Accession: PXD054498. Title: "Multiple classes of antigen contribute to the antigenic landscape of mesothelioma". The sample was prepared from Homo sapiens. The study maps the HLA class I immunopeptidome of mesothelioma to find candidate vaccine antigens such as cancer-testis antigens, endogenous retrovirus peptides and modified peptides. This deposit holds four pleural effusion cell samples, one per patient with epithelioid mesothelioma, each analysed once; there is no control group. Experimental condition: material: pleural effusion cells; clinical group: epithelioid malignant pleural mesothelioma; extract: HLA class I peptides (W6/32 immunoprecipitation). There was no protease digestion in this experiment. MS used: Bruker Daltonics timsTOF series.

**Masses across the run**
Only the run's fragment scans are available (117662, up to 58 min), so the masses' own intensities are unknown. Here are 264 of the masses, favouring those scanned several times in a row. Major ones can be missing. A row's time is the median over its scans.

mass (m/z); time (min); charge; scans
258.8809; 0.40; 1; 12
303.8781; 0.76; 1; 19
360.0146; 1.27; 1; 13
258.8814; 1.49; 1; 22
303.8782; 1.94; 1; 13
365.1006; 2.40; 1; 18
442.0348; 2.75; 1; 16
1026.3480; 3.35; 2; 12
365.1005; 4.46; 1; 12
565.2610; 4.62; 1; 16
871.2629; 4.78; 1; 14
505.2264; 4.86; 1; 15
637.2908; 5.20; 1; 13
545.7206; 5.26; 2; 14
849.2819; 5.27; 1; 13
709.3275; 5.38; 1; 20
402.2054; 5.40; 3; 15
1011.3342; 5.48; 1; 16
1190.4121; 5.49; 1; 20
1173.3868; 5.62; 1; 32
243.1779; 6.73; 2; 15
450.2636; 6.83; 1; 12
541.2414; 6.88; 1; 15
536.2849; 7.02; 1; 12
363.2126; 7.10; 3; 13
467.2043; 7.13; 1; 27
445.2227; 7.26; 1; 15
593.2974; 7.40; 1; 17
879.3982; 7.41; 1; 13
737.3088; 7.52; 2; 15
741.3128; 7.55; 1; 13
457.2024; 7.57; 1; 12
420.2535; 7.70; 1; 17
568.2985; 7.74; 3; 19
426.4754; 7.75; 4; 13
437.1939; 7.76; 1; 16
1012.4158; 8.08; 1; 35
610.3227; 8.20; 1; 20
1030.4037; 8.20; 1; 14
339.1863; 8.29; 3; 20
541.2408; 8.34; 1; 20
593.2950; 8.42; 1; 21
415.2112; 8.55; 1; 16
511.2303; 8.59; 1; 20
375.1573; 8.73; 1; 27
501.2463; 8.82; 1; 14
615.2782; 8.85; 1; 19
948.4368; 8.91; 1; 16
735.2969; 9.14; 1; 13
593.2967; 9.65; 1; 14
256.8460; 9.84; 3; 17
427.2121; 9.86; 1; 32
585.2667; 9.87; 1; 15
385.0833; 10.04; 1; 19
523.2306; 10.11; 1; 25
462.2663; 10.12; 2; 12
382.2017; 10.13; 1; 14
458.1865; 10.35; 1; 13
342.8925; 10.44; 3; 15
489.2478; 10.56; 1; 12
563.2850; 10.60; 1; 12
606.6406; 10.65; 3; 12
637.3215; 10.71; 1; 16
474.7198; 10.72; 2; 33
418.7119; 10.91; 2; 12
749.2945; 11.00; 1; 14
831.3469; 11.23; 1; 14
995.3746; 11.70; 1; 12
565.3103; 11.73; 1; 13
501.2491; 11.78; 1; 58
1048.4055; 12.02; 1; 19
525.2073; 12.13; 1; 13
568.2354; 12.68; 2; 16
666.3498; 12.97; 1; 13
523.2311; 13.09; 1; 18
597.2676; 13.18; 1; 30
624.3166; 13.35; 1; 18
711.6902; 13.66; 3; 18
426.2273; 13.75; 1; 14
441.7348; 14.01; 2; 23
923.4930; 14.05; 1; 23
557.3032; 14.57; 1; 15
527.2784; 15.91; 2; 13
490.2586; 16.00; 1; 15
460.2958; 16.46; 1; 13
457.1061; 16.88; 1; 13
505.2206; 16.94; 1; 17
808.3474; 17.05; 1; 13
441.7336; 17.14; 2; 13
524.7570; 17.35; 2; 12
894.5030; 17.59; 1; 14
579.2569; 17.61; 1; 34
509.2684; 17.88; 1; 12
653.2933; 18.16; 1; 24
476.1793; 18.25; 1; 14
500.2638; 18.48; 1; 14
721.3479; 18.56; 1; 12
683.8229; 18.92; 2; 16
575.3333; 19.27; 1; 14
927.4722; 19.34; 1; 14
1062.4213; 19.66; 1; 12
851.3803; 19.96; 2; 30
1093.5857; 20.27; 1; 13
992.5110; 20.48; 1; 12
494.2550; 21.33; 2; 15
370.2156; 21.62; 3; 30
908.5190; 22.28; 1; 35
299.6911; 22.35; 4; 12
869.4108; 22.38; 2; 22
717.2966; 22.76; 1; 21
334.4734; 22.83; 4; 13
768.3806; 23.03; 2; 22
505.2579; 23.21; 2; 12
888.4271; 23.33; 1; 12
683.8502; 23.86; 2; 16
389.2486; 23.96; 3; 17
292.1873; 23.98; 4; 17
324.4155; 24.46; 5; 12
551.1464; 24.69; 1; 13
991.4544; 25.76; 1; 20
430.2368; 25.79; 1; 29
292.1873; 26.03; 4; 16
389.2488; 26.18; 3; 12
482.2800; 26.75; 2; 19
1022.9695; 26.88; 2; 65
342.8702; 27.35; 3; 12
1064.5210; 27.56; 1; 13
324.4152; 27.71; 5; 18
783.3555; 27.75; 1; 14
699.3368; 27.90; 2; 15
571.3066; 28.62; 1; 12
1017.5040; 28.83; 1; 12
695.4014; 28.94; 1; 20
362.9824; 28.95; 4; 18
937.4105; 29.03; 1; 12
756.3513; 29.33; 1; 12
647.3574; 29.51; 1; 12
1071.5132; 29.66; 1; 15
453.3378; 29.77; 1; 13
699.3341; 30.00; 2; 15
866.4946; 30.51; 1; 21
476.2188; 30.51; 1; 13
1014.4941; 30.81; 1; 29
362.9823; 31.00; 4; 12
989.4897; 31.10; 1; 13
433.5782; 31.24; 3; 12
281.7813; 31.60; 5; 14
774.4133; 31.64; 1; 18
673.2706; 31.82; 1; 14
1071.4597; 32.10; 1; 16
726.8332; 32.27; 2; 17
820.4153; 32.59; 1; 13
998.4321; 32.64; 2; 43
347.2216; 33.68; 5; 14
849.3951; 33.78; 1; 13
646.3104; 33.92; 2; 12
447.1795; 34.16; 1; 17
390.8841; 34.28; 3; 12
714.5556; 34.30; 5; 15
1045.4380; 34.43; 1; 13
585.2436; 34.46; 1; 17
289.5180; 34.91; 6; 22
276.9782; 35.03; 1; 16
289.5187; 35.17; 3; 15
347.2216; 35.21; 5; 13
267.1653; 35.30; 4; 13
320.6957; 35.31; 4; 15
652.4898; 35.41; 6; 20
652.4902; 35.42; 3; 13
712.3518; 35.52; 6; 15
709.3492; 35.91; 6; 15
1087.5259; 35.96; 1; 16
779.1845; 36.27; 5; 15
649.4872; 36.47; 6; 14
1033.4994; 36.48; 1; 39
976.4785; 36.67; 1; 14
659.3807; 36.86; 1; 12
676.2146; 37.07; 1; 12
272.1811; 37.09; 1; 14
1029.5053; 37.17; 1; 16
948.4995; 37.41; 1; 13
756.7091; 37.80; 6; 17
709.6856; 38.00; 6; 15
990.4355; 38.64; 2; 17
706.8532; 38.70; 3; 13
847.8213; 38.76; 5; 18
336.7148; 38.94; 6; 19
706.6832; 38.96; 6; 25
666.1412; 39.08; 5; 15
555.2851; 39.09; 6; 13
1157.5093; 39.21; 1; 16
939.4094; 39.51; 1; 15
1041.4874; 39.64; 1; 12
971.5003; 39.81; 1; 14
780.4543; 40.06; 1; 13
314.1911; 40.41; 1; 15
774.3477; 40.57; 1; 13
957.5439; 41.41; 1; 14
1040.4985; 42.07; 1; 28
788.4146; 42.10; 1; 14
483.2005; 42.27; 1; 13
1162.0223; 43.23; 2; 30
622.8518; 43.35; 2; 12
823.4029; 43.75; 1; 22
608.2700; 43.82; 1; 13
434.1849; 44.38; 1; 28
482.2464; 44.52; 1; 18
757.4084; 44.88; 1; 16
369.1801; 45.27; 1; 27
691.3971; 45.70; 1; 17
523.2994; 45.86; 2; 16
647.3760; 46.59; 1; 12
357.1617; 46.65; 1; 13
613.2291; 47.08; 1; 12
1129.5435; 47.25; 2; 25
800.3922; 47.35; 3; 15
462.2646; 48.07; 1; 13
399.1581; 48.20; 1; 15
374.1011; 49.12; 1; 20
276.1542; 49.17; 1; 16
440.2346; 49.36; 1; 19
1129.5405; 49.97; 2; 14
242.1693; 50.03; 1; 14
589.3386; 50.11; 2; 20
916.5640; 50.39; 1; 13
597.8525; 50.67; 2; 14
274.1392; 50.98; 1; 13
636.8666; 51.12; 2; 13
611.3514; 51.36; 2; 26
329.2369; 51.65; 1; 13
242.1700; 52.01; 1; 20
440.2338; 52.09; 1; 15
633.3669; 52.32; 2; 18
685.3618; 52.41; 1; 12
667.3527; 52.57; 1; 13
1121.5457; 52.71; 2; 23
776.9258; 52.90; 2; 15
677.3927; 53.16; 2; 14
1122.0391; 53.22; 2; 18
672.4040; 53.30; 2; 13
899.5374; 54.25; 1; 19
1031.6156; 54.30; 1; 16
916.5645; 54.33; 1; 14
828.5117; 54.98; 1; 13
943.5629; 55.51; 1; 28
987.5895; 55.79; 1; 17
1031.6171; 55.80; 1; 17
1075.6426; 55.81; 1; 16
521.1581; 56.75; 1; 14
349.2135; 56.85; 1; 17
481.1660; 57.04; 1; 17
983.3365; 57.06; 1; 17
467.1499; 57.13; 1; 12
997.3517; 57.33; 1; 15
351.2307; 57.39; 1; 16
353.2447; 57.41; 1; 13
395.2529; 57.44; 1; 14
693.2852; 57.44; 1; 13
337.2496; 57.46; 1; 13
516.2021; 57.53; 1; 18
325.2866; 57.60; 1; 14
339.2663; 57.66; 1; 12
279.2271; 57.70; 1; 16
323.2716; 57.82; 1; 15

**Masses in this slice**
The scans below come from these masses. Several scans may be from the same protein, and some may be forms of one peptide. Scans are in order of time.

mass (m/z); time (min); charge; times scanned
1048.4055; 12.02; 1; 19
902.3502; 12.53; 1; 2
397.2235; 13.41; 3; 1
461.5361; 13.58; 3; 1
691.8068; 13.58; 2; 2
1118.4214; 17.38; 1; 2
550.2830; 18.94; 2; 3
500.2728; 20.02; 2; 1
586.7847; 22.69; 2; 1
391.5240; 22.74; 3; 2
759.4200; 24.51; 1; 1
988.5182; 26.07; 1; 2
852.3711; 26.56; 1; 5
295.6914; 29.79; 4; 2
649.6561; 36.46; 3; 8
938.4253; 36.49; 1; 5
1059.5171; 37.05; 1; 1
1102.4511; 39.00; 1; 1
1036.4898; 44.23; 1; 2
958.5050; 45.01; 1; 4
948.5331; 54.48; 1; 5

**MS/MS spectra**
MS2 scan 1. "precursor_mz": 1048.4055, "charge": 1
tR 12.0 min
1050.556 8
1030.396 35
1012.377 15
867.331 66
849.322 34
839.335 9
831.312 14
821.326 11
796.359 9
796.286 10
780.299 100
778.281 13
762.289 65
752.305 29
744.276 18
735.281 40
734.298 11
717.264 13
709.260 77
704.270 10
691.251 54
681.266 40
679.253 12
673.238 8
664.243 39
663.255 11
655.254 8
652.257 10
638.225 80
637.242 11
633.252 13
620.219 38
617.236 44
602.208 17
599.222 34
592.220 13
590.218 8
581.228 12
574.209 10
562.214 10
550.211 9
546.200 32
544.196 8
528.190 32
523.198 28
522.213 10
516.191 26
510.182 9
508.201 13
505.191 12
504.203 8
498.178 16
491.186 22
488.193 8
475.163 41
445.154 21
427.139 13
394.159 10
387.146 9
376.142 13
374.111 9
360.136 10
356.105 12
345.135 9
Sequences that fit:
1. YTEEDAASY - 0.99
Source protein: cAMP-dependent protein kinase type I-alpha regulatory subunit (PRKAR1A, P10644)
Annotated peaks: b7+ at 780.299, b5+ at 638.225, b6+ at 709.260, b8+ at 867.331, b7-H2O+ at 762.289, b6-H2O+ at 691.251, int(TEED) at 475.163, a6+ at 681.266, b5-H2O+ at 620.219, parent-H2O+ at 1030.396, b8-H2O+ at 849.322, a7+ at 752.305, b4+ at 523.198, int(EEDA) at 445.154, y5-H2O+ at 508.201, b4-H2O+ at 505.191, int(EED-H2O) at 356.105, y6-H2O+ at 637.242, int(TEE) at 360.136, b3+ at 394.159, int(EED) at 374.111, int(EDAA) at 387.146, int(DAAS) at 345.135, a8+ at 839.335, y6+ at 655.254

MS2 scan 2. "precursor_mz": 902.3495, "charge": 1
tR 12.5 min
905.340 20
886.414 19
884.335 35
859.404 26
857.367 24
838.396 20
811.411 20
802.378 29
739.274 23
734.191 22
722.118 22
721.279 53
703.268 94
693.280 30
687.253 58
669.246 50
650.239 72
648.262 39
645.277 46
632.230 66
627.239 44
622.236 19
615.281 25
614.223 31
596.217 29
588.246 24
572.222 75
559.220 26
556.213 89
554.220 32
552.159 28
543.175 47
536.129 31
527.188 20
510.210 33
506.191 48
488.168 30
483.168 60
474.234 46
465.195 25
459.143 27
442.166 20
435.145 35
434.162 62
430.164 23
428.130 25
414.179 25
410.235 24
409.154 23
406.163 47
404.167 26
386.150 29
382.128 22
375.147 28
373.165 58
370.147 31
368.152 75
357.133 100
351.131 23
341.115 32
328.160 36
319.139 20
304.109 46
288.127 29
Sequences that fit:
1. GSAMSTDAY - 0.98
Source protein: Synaptosomal-associated protein 29 (SNAP29, O95721)
Annotated peaks: b8-H2O+ at 703.268, y5+ at 556.213, y3+ at 368.152, b7+ at 650.239, b7-H2O+ at 632.230, b5+ at 434.162, y6+ at 687.253, b8+ at 721.279, y6-H2O+ at 669.246, int(STD) at 304.109, int(MSTD) at 435.145, parent-H2O+ at 884.335, a8+ at 693.280, int(STDA) at 375.147, a7+ at 622.236

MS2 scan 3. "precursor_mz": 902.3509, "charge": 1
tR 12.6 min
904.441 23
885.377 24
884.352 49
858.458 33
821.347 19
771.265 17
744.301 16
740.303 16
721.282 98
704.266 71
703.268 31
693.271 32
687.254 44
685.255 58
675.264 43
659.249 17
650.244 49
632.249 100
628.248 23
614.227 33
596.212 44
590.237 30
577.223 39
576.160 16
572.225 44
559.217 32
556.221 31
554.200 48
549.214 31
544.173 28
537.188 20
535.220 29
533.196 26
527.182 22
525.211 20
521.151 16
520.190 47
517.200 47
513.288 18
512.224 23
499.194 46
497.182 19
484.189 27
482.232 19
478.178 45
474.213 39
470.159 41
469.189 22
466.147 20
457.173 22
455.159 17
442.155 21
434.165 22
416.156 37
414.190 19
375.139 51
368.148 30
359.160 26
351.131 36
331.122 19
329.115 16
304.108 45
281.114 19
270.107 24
Same precursor as scan 2 and at about the same time. The peaks in common include that scan's b5+, b7+, b8+, y3+, y5+ and y6+.
Sequences that fit:
1. GSAMSTDAY - 0.99
Source protein: Synaptosomal-associated protein 29 (SNAP29, O95721)
Annotated peaks: b7-H2O+ at 632.249, b8+ at 721.282, parent-H2O+ at 884.352, b7+ at 650.244, b6-H2O+ at 517.200, int(STD) at 304.108, y6+ at 687.254, b5-H2O+ at 416.156, b8-H2O+ at 703.268, y5+ at 556.221, y3+ at 368.148, b6+ at 535.220, b5+ at 434.165, y4+ at 469.189, y7-H2O+ at 740.303, b4-H2O+ at 329.115

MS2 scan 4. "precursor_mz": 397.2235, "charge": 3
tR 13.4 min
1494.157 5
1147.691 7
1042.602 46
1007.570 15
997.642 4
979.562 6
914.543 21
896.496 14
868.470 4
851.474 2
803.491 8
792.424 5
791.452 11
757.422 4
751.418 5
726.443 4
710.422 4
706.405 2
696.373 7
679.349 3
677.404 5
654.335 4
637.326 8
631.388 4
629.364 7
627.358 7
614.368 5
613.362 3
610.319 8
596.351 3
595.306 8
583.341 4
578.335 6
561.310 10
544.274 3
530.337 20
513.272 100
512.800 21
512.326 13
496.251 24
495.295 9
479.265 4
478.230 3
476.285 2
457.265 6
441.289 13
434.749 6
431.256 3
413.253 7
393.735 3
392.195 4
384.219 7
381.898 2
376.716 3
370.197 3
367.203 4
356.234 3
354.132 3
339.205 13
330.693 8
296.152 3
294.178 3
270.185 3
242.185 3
Sequences that fit:
1. RLQDVRQKF - 0.90
Source protein: Centrosomal protein of 112 kDa (CEP112, Q8N8E3)
Annotated peaks: b4+ at 513.272, b4-NH3+ at 496.251, b8++ at 512.800, b8-NH3+ at 1007.570, b7+ at 896.496, y5++ at 339.205, int(VRQK) at 512.326, y4-NH3+ at 561.310, y5-NH3++ at 330.693, int(RQK) at 413.253, y4+ at 578.335, y6+ at 792.424, b6-NH3+ at 751.418, y5+ at 677.404, y2+ at 294.178

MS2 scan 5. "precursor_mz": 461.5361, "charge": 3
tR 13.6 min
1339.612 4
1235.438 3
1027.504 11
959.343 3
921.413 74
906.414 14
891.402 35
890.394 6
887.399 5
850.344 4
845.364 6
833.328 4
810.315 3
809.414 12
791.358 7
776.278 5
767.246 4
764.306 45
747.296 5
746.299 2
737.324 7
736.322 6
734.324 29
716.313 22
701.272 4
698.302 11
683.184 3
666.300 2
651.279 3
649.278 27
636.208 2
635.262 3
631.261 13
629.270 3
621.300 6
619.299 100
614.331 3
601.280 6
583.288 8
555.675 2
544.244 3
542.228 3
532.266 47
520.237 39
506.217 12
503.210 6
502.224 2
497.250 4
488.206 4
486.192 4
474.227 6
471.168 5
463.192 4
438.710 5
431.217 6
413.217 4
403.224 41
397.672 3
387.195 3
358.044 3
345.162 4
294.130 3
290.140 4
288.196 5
Sequences that fit:
1. KEFDEDSEDRL - 0.99
Source protein: Septin-9 (SEPTIN9, Q9UHD8)
Annotated peaks: y5+ at 619.299, y4+ at 532.266, b6+ at 764.306, y3+ at 403.224, b4+ at 520.237, y6+ at 734.324, b5+ at 649.278, y6-H2O+ at 716.313, b5-H2O+ at 631.261, y5-H2O+ at 601.280, b4-NH3+ at 503.210, y7-H2O+ at 845.364, y2+ at 288.196, int(SEDR) at 488.206, b7-H2O+ at 833.328, b3-H2O+ at 387.195, b4-H2O+ at 502.224, b6-H2O+ at 746.299

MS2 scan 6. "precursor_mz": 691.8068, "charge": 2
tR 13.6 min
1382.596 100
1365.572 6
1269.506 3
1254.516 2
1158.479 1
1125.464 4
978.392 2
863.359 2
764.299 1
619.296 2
Sequences that fit:
1. KEFDEDSEDRL - 0.90
Source protein: Septin-9 (SEPTIN9, Q9UHD8)
Annotated peaks: parent+ at 1382.596, y9+ at 1125.464, y7+ at 863.359, y5+ at 619.296, y8+ at 978.392, y10+ at 1254.516, b6+ at 764.299

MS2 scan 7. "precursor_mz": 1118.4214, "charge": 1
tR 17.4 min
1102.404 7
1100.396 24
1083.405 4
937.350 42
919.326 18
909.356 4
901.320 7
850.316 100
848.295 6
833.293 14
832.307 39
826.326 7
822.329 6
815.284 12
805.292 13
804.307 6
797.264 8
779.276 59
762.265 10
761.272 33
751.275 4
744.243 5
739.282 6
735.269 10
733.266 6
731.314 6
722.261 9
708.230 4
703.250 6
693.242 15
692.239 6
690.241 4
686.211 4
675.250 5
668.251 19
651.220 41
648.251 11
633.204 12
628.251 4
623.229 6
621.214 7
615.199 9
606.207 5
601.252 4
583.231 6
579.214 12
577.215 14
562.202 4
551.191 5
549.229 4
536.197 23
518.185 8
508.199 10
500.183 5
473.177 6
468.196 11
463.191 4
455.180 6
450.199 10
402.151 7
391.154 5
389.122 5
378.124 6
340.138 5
Sequences that fit:
1. ASDDFDQASY - 0.99
Source protein: Pleckstrin homology-like domain family B member 2 (PHLDB2, Q86SQ0)
Annotated peaks: b8+ at 850.316, b7+ at 779.276, b9+ at 937.350, b6+ at 651.220, b8-H2O+ at 832.307, b7-H2O+ at 761.272, parent-H2O+ at 1100.396, b5+ at 536.197, b9-H2O+ at 919.326, b8-NH3+ at 833.293, b6-H2O+ at 633.204, y4+ at 468.196, y4-H2O+ at 450.199, a5+ at 508.199, b7-NH3+ at 762.265, b5-H2O+ at 518.185, y5+ at 583.231, int(DDF) at 378.124, a6+ at 623.229, a8+ at 822.329, b4+ at 389.122, y3+ at 340.138, int(FDQ) at 391.154, a7+ at 751.275, a9+ at 909.356

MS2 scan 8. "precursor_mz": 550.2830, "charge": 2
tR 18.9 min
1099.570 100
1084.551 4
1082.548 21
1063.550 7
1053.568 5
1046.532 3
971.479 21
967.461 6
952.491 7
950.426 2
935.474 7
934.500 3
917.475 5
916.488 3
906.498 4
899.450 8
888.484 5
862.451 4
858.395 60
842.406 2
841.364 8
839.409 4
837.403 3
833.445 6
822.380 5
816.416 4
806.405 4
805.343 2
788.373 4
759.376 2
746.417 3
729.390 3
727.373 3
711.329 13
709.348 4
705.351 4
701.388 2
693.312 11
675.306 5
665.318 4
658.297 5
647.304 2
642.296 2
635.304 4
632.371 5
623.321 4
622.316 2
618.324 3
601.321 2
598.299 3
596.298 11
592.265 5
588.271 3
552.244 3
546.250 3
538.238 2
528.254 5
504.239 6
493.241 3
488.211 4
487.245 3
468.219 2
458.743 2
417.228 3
Sequences that fit:
1. KIFDKNSTF - 0.90
Source protein: ADP-ribosyl cyclase/cyclic ADP-ribose hydrolase 1 (CD38, P28907)
Annotated peaks: parent+ at 1099.570, y7+ at 858.395, y8+ at 971.479, y6+ at 711.329, y5+ at 596.298, y6-H2O+ at 693.312, y7-NH3+ at 841.364, b7+ at 833.445, b8-NH3+ at 917.475, b5+ at 632.371, a8+ at 906.498, b7-NH3+ at 816.416, b6+ at 746.417, b8-H2O+ at 916.488, b7++ at 417.228, b6-NH3+ at 729.390, b4-NH3+ at 487.245, b8+ at 934.500, b8-H2O++ at 458.743

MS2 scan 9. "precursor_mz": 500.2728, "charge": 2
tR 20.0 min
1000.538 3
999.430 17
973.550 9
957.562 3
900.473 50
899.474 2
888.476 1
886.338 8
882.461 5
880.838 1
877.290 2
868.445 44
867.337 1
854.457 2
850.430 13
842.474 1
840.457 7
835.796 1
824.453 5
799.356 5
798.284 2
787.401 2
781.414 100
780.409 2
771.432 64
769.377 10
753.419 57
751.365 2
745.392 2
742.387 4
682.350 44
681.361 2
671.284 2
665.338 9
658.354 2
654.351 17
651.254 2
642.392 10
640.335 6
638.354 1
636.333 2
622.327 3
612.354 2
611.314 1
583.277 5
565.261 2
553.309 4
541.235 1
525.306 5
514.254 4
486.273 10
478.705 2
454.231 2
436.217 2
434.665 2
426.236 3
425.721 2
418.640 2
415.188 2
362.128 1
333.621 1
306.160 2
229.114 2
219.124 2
Sequences that fit:
1. VEERPAVSL - 0.99
Source protein: Serine/arginine repetitive matrix protein 2 (SRRM2, Q9UQ35)
Annotated peaks: b7+ at 781.414, y7+ at 771.432, y7-H2O+ at 753.419, y8+ at 900.473, b6+ at 682.350, b8+ at 868.445, a6+ at 654.351, b8-H2O+ at 850.430, y6+ at 642.392, a8+ at 840.457, y8-H2O+ at 882.461, b4+ at 514.254, b8-H2O++ at 425.721, int(ERPA) at 454.231, b5++ at 306.160, int(EER) at 415.188, b2+ at 229.114, b5+ at 611.314

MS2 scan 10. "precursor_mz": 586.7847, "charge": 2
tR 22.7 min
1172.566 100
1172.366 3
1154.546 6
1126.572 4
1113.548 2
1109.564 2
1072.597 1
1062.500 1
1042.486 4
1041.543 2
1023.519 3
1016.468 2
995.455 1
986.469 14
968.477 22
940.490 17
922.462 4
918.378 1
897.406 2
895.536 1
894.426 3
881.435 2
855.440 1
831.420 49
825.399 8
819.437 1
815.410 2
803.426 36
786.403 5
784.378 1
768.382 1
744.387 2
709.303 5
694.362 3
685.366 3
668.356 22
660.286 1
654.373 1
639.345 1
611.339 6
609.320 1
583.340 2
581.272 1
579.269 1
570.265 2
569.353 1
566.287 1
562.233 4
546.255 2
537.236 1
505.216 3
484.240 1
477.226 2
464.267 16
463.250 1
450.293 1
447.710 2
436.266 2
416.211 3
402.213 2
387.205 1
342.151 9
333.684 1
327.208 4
Sequences that fit:
1. RVAHFGYHW - 0.99
Source protein: NADH dehydrogenase [ubiquinone] 1 alpha subcomplex subunit 1 (NDUFA1, O15239)
Annotated peaks: parent+ at 1172.566, b7+ at 831.420, a7+ at 803.426, b8+ at 968.477, b6+ at 668.356, a8+ at 940.490, b4+ at 464.267, y2+ at 342.151, b5+ at 611.339, y5+ at 709.303, y4+ at 562.233, b3+ at 327.208, y3+ at 505.216, b7++ at 416.211, y8+ at 1016.468, a5+ at 583.340

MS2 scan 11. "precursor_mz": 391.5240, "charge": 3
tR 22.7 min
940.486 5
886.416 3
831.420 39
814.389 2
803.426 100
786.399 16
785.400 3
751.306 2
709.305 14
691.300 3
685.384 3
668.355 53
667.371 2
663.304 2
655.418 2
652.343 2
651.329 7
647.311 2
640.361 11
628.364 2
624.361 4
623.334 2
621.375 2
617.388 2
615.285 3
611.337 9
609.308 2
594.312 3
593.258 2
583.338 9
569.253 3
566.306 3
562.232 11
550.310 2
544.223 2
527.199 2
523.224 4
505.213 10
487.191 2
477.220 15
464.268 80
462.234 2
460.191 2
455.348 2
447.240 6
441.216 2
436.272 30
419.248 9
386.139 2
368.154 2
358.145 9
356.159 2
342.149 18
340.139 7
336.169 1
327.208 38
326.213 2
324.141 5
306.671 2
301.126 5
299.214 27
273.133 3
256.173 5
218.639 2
The same neutral mass as scan 10, at another charge and at about the same time. The peaks in common include scan 10's b4+, b5+, b6+, b7+, y2+, y3+, y4+ and y5+.
Sequences that fit:
1. RVAHFGYHW - 0.99
Source protein: NADH dehydrogenase [ubiquinone] 1 alpha subcomplex subunit 1 (NDUFA1, O15239)
Annotated peaks: a7+ at 803.426, b4+ at 464.268, b6+ at 668.355, b7+ at 831.420, b3+ at 327.208, a4+ at 436.272, a3+ at 299.214, y2+ at 342.149, y5+ at 709.305, y4+ at 562.232, a6+ at 640.361, y3+ at 505.213, int(GYH) at 358.145, a5+ at 583.338, b5+ at 611.337, b6-NH3+ at 651.329, b4-NH3+ at 447.240, int(YH) at 301.126, y2-H2O+ at 324.141, b2+ at 256.173, b5-NH3+ at 594.312, int(YH-CO) at 273.133, int(FGY) at 368.154, b7-NH3+ at 814.389, y4-H2O+ at 544.223, b6-NH3+ isotope at 652.343

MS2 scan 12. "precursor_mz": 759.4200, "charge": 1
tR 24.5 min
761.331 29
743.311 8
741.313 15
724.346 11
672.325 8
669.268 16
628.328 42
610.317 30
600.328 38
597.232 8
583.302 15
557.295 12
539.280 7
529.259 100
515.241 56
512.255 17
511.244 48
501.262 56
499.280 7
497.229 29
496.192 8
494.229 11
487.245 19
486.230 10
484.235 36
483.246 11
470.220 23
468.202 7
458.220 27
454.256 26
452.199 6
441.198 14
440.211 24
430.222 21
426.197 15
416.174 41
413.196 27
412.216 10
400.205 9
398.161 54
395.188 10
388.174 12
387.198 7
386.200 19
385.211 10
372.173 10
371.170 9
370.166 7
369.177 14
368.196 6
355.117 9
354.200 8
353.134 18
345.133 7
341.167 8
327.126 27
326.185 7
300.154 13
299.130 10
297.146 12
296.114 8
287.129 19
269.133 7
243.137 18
Sequences that fit:
1. LEGSAAVL - 0.99
Source protein: cAMP-dependent protein kinase type I-alpha regulatory subunit (PRKAR1A, P10644)
Annotated peaks: b6+ at 529.259, a6+ at 501.262, b6-H2O+ at 511.244, b7+ at 628.328, a7+ at 600.328, b7-H2O+ at 610.317, b5+ at 458.220, b5-H2O+ at 440.211, a5+ at 430.222, int(GSAA) at 287.129, b2+ at 243.137, b6-H2O+ isotope at 512.255, b4-H2O+ at 369.177, b3+ at 300.154, int(EGSA) at 345.133, y6-H2O+ at 499.280

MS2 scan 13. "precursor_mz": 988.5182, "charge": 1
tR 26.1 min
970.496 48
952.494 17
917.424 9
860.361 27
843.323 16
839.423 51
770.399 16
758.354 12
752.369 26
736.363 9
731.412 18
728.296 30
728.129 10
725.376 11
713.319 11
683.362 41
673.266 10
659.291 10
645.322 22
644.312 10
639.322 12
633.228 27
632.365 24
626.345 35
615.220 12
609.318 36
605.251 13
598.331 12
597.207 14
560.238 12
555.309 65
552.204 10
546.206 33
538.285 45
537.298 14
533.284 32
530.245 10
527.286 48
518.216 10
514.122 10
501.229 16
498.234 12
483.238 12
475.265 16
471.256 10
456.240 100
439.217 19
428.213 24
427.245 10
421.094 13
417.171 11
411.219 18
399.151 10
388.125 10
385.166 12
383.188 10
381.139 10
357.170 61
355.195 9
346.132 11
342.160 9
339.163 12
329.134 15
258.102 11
Sequences that fit:
1. QEVVVAGSSL - 0.99
Source protein: Golgi resident protein GCP60 (ACBD3, Q9H3P7)
Annotated peaks: b4+ at 456.240, b5+ at 555.309, b3+ at 357.170, b9-H2O+ at 839.423, parent-H2O+ at 970.496, b5-NH3+ at 538.285, b7+ at 683.362, b6-NH3+ at 609.318, b6+ at 626.345, y6+ at 533.284, b8-H2O+ at 752.369, y7+ at 632.365, y8+ at 731.412, b8+ at 770.399, b5-H2O+ at 537.298, b2+ at 258.102, int(EVVV) at 427.245

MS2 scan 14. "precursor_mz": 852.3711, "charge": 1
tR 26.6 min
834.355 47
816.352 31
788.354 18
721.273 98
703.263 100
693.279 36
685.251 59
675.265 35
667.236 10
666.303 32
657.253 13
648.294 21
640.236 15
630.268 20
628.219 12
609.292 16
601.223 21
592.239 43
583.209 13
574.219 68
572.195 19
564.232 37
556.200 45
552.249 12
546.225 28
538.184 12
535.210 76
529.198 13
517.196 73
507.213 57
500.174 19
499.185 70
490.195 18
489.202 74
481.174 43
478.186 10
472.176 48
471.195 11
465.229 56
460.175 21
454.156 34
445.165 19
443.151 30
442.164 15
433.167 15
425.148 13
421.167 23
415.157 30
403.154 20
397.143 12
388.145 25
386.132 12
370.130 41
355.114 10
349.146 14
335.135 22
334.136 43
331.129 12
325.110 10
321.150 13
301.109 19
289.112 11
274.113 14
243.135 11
Sequences that fit:
1. GEGGSFGEL - 0.99
Source protein: cAMP-dependent protein kinase type I-alpha regulatory subunit (PRKAR1A, P10644)
Annotated peaks: b8-H2O+ at 703.263, b8+ at 721.273, b6+ at 535.210, b6-H2O+ at 517.196, b7-H2O+ at 574.219, a6+ at 507.213, y4+ at 465.229, parent-H2O+ at 834.355, int(FGE) at 334.136, b7+ at 592.239, b5-H2O+ at 370.130, a7+ at 564.232, a8+ at 693.279, y7+ at 666.303, b5+ at 388.145, int(SFGE) at 421.167, int(FGE) isotope at 335.135, y7-H2O+ at 648.294, b4+ at 301.109, y6+ at 609.292, int(GGSF) at 349.146, y5+ at 552.249, y2-H2O+ at 243.135

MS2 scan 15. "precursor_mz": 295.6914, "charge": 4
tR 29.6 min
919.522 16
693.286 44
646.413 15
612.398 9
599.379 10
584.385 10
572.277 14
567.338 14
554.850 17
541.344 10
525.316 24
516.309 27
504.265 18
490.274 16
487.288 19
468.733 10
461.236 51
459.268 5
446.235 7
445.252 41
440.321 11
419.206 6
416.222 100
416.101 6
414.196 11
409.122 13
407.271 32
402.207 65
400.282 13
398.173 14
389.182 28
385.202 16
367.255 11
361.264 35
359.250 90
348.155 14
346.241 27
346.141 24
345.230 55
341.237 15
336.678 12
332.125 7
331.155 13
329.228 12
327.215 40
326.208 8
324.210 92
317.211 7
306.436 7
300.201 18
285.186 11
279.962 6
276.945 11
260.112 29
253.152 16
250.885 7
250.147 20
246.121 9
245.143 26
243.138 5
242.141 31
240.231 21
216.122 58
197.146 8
Sequences that fit: unidentified

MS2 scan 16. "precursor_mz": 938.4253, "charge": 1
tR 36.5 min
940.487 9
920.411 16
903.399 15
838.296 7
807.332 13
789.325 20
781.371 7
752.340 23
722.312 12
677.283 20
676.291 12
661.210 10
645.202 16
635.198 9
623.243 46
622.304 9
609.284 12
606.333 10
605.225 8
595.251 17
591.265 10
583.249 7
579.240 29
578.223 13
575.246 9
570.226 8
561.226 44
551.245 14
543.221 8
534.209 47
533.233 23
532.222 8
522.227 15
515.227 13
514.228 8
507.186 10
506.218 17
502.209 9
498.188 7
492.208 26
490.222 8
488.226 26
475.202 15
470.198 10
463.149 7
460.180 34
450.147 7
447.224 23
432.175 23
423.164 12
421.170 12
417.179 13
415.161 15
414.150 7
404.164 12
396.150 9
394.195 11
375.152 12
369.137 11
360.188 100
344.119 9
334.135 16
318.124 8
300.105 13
Sequences that fit:
1. GEFSASPML - 0.99
Source protein: Serine/arginine repetitive matrix protein 2 (SRRM2, Q9UQ35)
Annotated peaks: y3+ at 360.188, b6-H2O+ at 561.226, b6+ at 579.240, b5+ at 492.208, y4+ at 447.224, b8-H2O+ at 789.325, b3+ at 334.135, parent-H2O+ at 920.411, a6+ at 551.245, b8+ at 807.332, b4+ at 421.170, b7+ at 676.291

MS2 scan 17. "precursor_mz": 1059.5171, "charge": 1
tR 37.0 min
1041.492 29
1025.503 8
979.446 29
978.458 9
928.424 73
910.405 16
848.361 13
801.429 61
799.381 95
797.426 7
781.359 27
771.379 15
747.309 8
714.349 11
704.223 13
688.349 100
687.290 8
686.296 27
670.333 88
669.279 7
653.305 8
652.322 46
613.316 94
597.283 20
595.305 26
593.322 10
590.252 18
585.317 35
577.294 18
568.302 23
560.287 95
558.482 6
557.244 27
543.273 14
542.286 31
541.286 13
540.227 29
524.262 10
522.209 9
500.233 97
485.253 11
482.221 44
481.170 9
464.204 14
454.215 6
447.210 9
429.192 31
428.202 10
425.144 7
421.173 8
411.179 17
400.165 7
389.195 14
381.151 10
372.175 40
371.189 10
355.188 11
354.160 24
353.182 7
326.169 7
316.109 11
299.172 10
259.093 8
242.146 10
Sequences that fit:
1. EEIQLGEEL - 0.99
Source protein: Mitochondrial import receptor subunit TOM20 homolog (TOMM20, Q15388)
Annotated peaks: y6+ at 688.349, b4+ at 500.233, y5+ at 560.287, b7+ at 799.381, b5+ at 613.316, b6+ at 670.333, b8+ at 928.424, y7+ at 801.429, b6-H2O+ at 652.322, b4-H2O+ at 482.221, b3+ at 372.175, a5+ at 585.317, y4-H2O+ at 429.192, y5-H2O+ at 542.286, parent-H2O+ at 1041.492, b7-H2O+ at 781.359, b5-H2O+ at 595.305, b8-H2O+ at 910.405, a7+ at 771.379, int(GEE) at 316.109, int(QLG) at 299.172, int(EIQ) at 371.189, int(IQ) at 242.146, y4+ at 447.210, b6-NH3+ at 653.305, b2+ at 259.093, int(EIQ-H2O) at 353.182

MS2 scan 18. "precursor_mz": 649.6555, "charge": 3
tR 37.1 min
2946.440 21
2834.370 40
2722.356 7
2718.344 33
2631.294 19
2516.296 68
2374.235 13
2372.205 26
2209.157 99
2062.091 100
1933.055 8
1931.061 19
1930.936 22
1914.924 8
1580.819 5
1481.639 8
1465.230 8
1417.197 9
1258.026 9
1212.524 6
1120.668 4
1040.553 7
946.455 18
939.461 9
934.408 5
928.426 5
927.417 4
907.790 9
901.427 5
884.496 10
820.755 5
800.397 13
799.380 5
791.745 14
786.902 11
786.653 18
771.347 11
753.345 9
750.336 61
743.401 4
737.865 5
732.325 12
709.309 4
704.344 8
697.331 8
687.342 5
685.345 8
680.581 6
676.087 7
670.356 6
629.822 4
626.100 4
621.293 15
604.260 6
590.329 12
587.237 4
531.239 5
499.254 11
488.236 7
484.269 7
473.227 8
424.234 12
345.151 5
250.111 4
Sequences that fit: not identified

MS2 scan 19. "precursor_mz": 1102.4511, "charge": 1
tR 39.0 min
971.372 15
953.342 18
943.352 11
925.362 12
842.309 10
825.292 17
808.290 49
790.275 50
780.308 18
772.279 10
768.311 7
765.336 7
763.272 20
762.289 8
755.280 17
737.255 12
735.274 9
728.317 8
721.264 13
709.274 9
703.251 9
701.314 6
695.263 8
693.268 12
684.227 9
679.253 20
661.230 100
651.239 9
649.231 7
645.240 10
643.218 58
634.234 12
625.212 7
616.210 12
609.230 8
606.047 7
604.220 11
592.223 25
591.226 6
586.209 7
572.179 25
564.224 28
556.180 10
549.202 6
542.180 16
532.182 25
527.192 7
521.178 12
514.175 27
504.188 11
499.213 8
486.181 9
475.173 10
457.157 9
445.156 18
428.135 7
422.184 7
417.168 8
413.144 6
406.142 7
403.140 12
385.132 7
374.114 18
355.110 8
Sequences that fit:
1. SEADEEFYL - 0.95
Source protein: Centromere protein C (CENPC, Q03188)
Annotated peaks: b6+ at 661.230, b6-H2O+ at 643.218, b7-H2O+ at 790.275, b7+ at 808.290, b5-H2O+ at 514.175, b5+ at 532.182, int(EADE) at 445.156, b8-H2O+ at 953.342, int(DEE) at 374.114, b4+ at 403.140, int(DEEF) at 521.178, a5+ at 504.188, b4-H2O+ at 385.132

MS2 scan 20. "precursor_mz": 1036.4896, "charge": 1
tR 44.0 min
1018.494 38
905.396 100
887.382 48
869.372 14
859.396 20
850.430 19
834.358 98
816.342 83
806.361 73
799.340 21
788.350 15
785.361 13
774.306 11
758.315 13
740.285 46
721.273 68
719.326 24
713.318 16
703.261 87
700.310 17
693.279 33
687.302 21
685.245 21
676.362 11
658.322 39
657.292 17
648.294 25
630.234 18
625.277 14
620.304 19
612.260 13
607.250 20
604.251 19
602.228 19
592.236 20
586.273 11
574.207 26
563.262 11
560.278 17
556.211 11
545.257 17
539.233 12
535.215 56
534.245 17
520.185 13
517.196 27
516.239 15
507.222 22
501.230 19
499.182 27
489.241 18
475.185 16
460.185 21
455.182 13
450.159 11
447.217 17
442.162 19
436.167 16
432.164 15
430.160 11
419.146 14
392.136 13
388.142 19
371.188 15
Against scan 14, the neutral mass is about 184.12 Da heavier. The peaks in common include scan 14's b5+, b6+, b7+ and b8+. Moved by the same mass: that scan's y7+ to 850.430 (y9+ here).
Sequences that fit:
1. GEGGSFGELAL - 0.99
Source protein: cAMP-dependent protein kinase type I-alpha regulatory subunit (PRKAR1A, P10644)
Annotated peaks: b10+ at 905.396, b9+ at 834.358, b8-H2O+ at 703.261, b9-H2O+ at 816.342, a9+ at 806.361, b8+ at 721.273, b6+ at 535.215, b10-H2O+ at 887.382, parent-H2O+ at 1018.494, a8+ at 693.279, b6-H2O+ at 517.196, a6+ at 507.222, b7+ at 592.236, y9+ at 850.430, b5+ at 388.142, int(FGEL) at 447.217, int(GELA) at 371.188

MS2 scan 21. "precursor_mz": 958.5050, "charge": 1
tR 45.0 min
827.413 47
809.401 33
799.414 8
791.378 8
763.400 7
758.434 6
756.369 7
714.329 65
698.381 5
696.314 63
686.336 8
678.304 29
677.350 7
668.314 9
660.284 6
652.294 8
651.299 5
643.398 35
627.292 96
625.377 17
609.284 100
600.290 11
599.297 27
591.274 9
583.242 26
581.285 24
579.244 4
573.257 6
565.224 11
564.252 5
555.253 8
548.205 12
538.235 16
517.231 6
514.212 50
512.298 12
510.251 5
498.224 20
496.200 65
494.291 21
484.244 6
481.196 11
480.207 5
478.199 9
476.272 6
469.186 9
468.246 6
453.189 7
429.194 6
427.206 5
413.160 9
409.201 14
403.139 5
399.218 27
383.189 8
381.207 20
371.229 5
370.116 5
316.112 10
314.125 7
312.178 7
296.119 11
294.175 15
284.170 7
Sequences that fit:
1. AEDPTISLL - 0.99
Source protein: Heat shock factor protein 1 (HSF1, Q00613)
Annotated peaks: b6-H2O+ at 609.284, b6+ at 627.292, b7+ at 714.329, b5-H2O+ at 496.200, b7-H2O+ at 696.314, b5+ at 514.212, b8+ at 827.413, y6+ at 643.398, b8-H2O+ at 809.401, a6+ at 599.297, int(PTIS) at 399.218, y6-H2O+ at 625.377, int(PTISL) at 512.298, a6+ isotope at 600.290, b3+ at 316.112, b4+ at 413.160, a7+ at 686.336, a8+ at 799.414, y7+ at 758.434

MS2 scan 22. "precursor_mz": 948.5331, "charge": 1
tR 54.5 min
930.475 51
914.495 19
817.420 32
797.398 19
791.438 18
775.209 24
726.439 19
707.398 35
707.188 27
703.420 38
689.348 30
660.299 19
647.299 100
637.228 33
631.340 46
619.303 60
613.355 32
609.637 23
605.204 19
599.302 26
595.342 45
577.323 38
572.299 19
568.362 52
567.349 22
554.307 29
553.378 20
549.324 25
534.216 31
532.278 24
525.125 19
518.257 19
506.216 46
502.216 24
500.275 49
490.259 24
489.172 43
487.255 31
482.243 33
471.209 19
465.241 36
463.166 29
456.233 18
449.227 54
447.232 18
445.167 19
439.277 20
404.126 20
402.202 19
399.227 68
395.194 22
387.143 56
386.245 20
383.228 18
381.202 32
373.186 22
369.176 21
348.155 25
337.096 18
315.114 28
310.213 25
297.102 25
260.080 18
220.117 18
Sequences that fit:
1. EIVGTLLGF - 0.90
Source protein: U6 snRNA-associated Sm-like protein LSm5 (LSM5, Q9Y4Y9)
Annotated peaks: b4+ at 399.227, b5+ at 500.275, b6-H2O+ at 595.342, b5-H2O+ at 482.243, b6+ at 613.355, b4-H2O+ at 381.202, b7+ at 726.439

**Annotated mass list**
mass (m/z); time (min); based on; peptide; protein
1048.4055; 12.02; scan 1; YTEEDAASY; PRKAR1A
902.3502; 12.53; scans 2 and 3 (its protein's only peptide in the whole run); GSAMSTDAY; SNAP29 (rests on one peptide)
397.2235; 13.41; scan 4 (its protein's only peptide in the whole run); RLQDVRQKF; CEP112 (rests on one peptide)
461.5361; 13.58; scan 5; KEFDEDSEDRL; SEPTIN9
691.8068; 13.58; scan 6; KEFDEDSEDRL; SEPTIN9
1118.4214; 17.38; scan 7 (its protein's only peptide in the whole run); ASDDFDQASY; PHLDB2 (rests on one peptide)
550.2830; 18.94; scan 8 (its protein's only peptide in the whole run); KIFDKNSTF; CD38 (rests on one peptide)
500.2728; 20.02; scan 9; VEERPAVSL; SRRM2
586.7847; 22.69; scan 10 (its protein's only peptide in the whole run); RVAHFGYHW; NDUFA1 (rests on one peptide)
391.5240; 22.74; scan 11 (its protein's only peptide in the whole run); RVAHFGYHW; NDUFA1 (rests on one peptide)
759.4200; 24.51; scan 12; LEGSAAVL; PRKAR1A
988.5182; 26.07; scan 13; QEVVVAGSSL; ACBD3
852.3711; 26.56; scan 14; GEGGSFGEL; PRKAR1A
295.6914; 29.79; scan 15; unassigned; -
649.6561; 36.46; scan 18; unassigned; -
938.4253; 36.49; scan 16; GEFSASPML; SRRM2
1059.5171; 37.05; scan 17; EEIQLGEEL; TOMM20
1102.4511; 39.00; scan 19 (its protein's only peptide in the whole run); SEADEEFYL; CENPC (rests on one peptide)
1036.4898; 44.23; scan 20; GEGGSFGELAL; PRKAR1A
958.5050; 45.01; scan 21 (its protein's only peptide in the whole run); AEDPTISLL; HSF1 (rests on one peptide)
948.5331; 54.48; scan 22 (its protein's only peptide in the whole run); EIVGTLLGF; LSM5 (rests on one peptide)

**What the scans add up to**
- Scans 1, 12, 14 and 20: 4 peptides of cAMP-dependent protein kinase type I-alpha regulatory subunit (PRKAR1A, P10644). These scans cover residues 105-113, 195-205 and 296-303 of its 381 residues.
- Scans 9 and 16: 2 peptides of Serine/arginine repetitive matrix protein 2 (SRRM2, Q9UQ35). These scans cover residues 1119-1127 and 1274-1282 of its 2752 residues.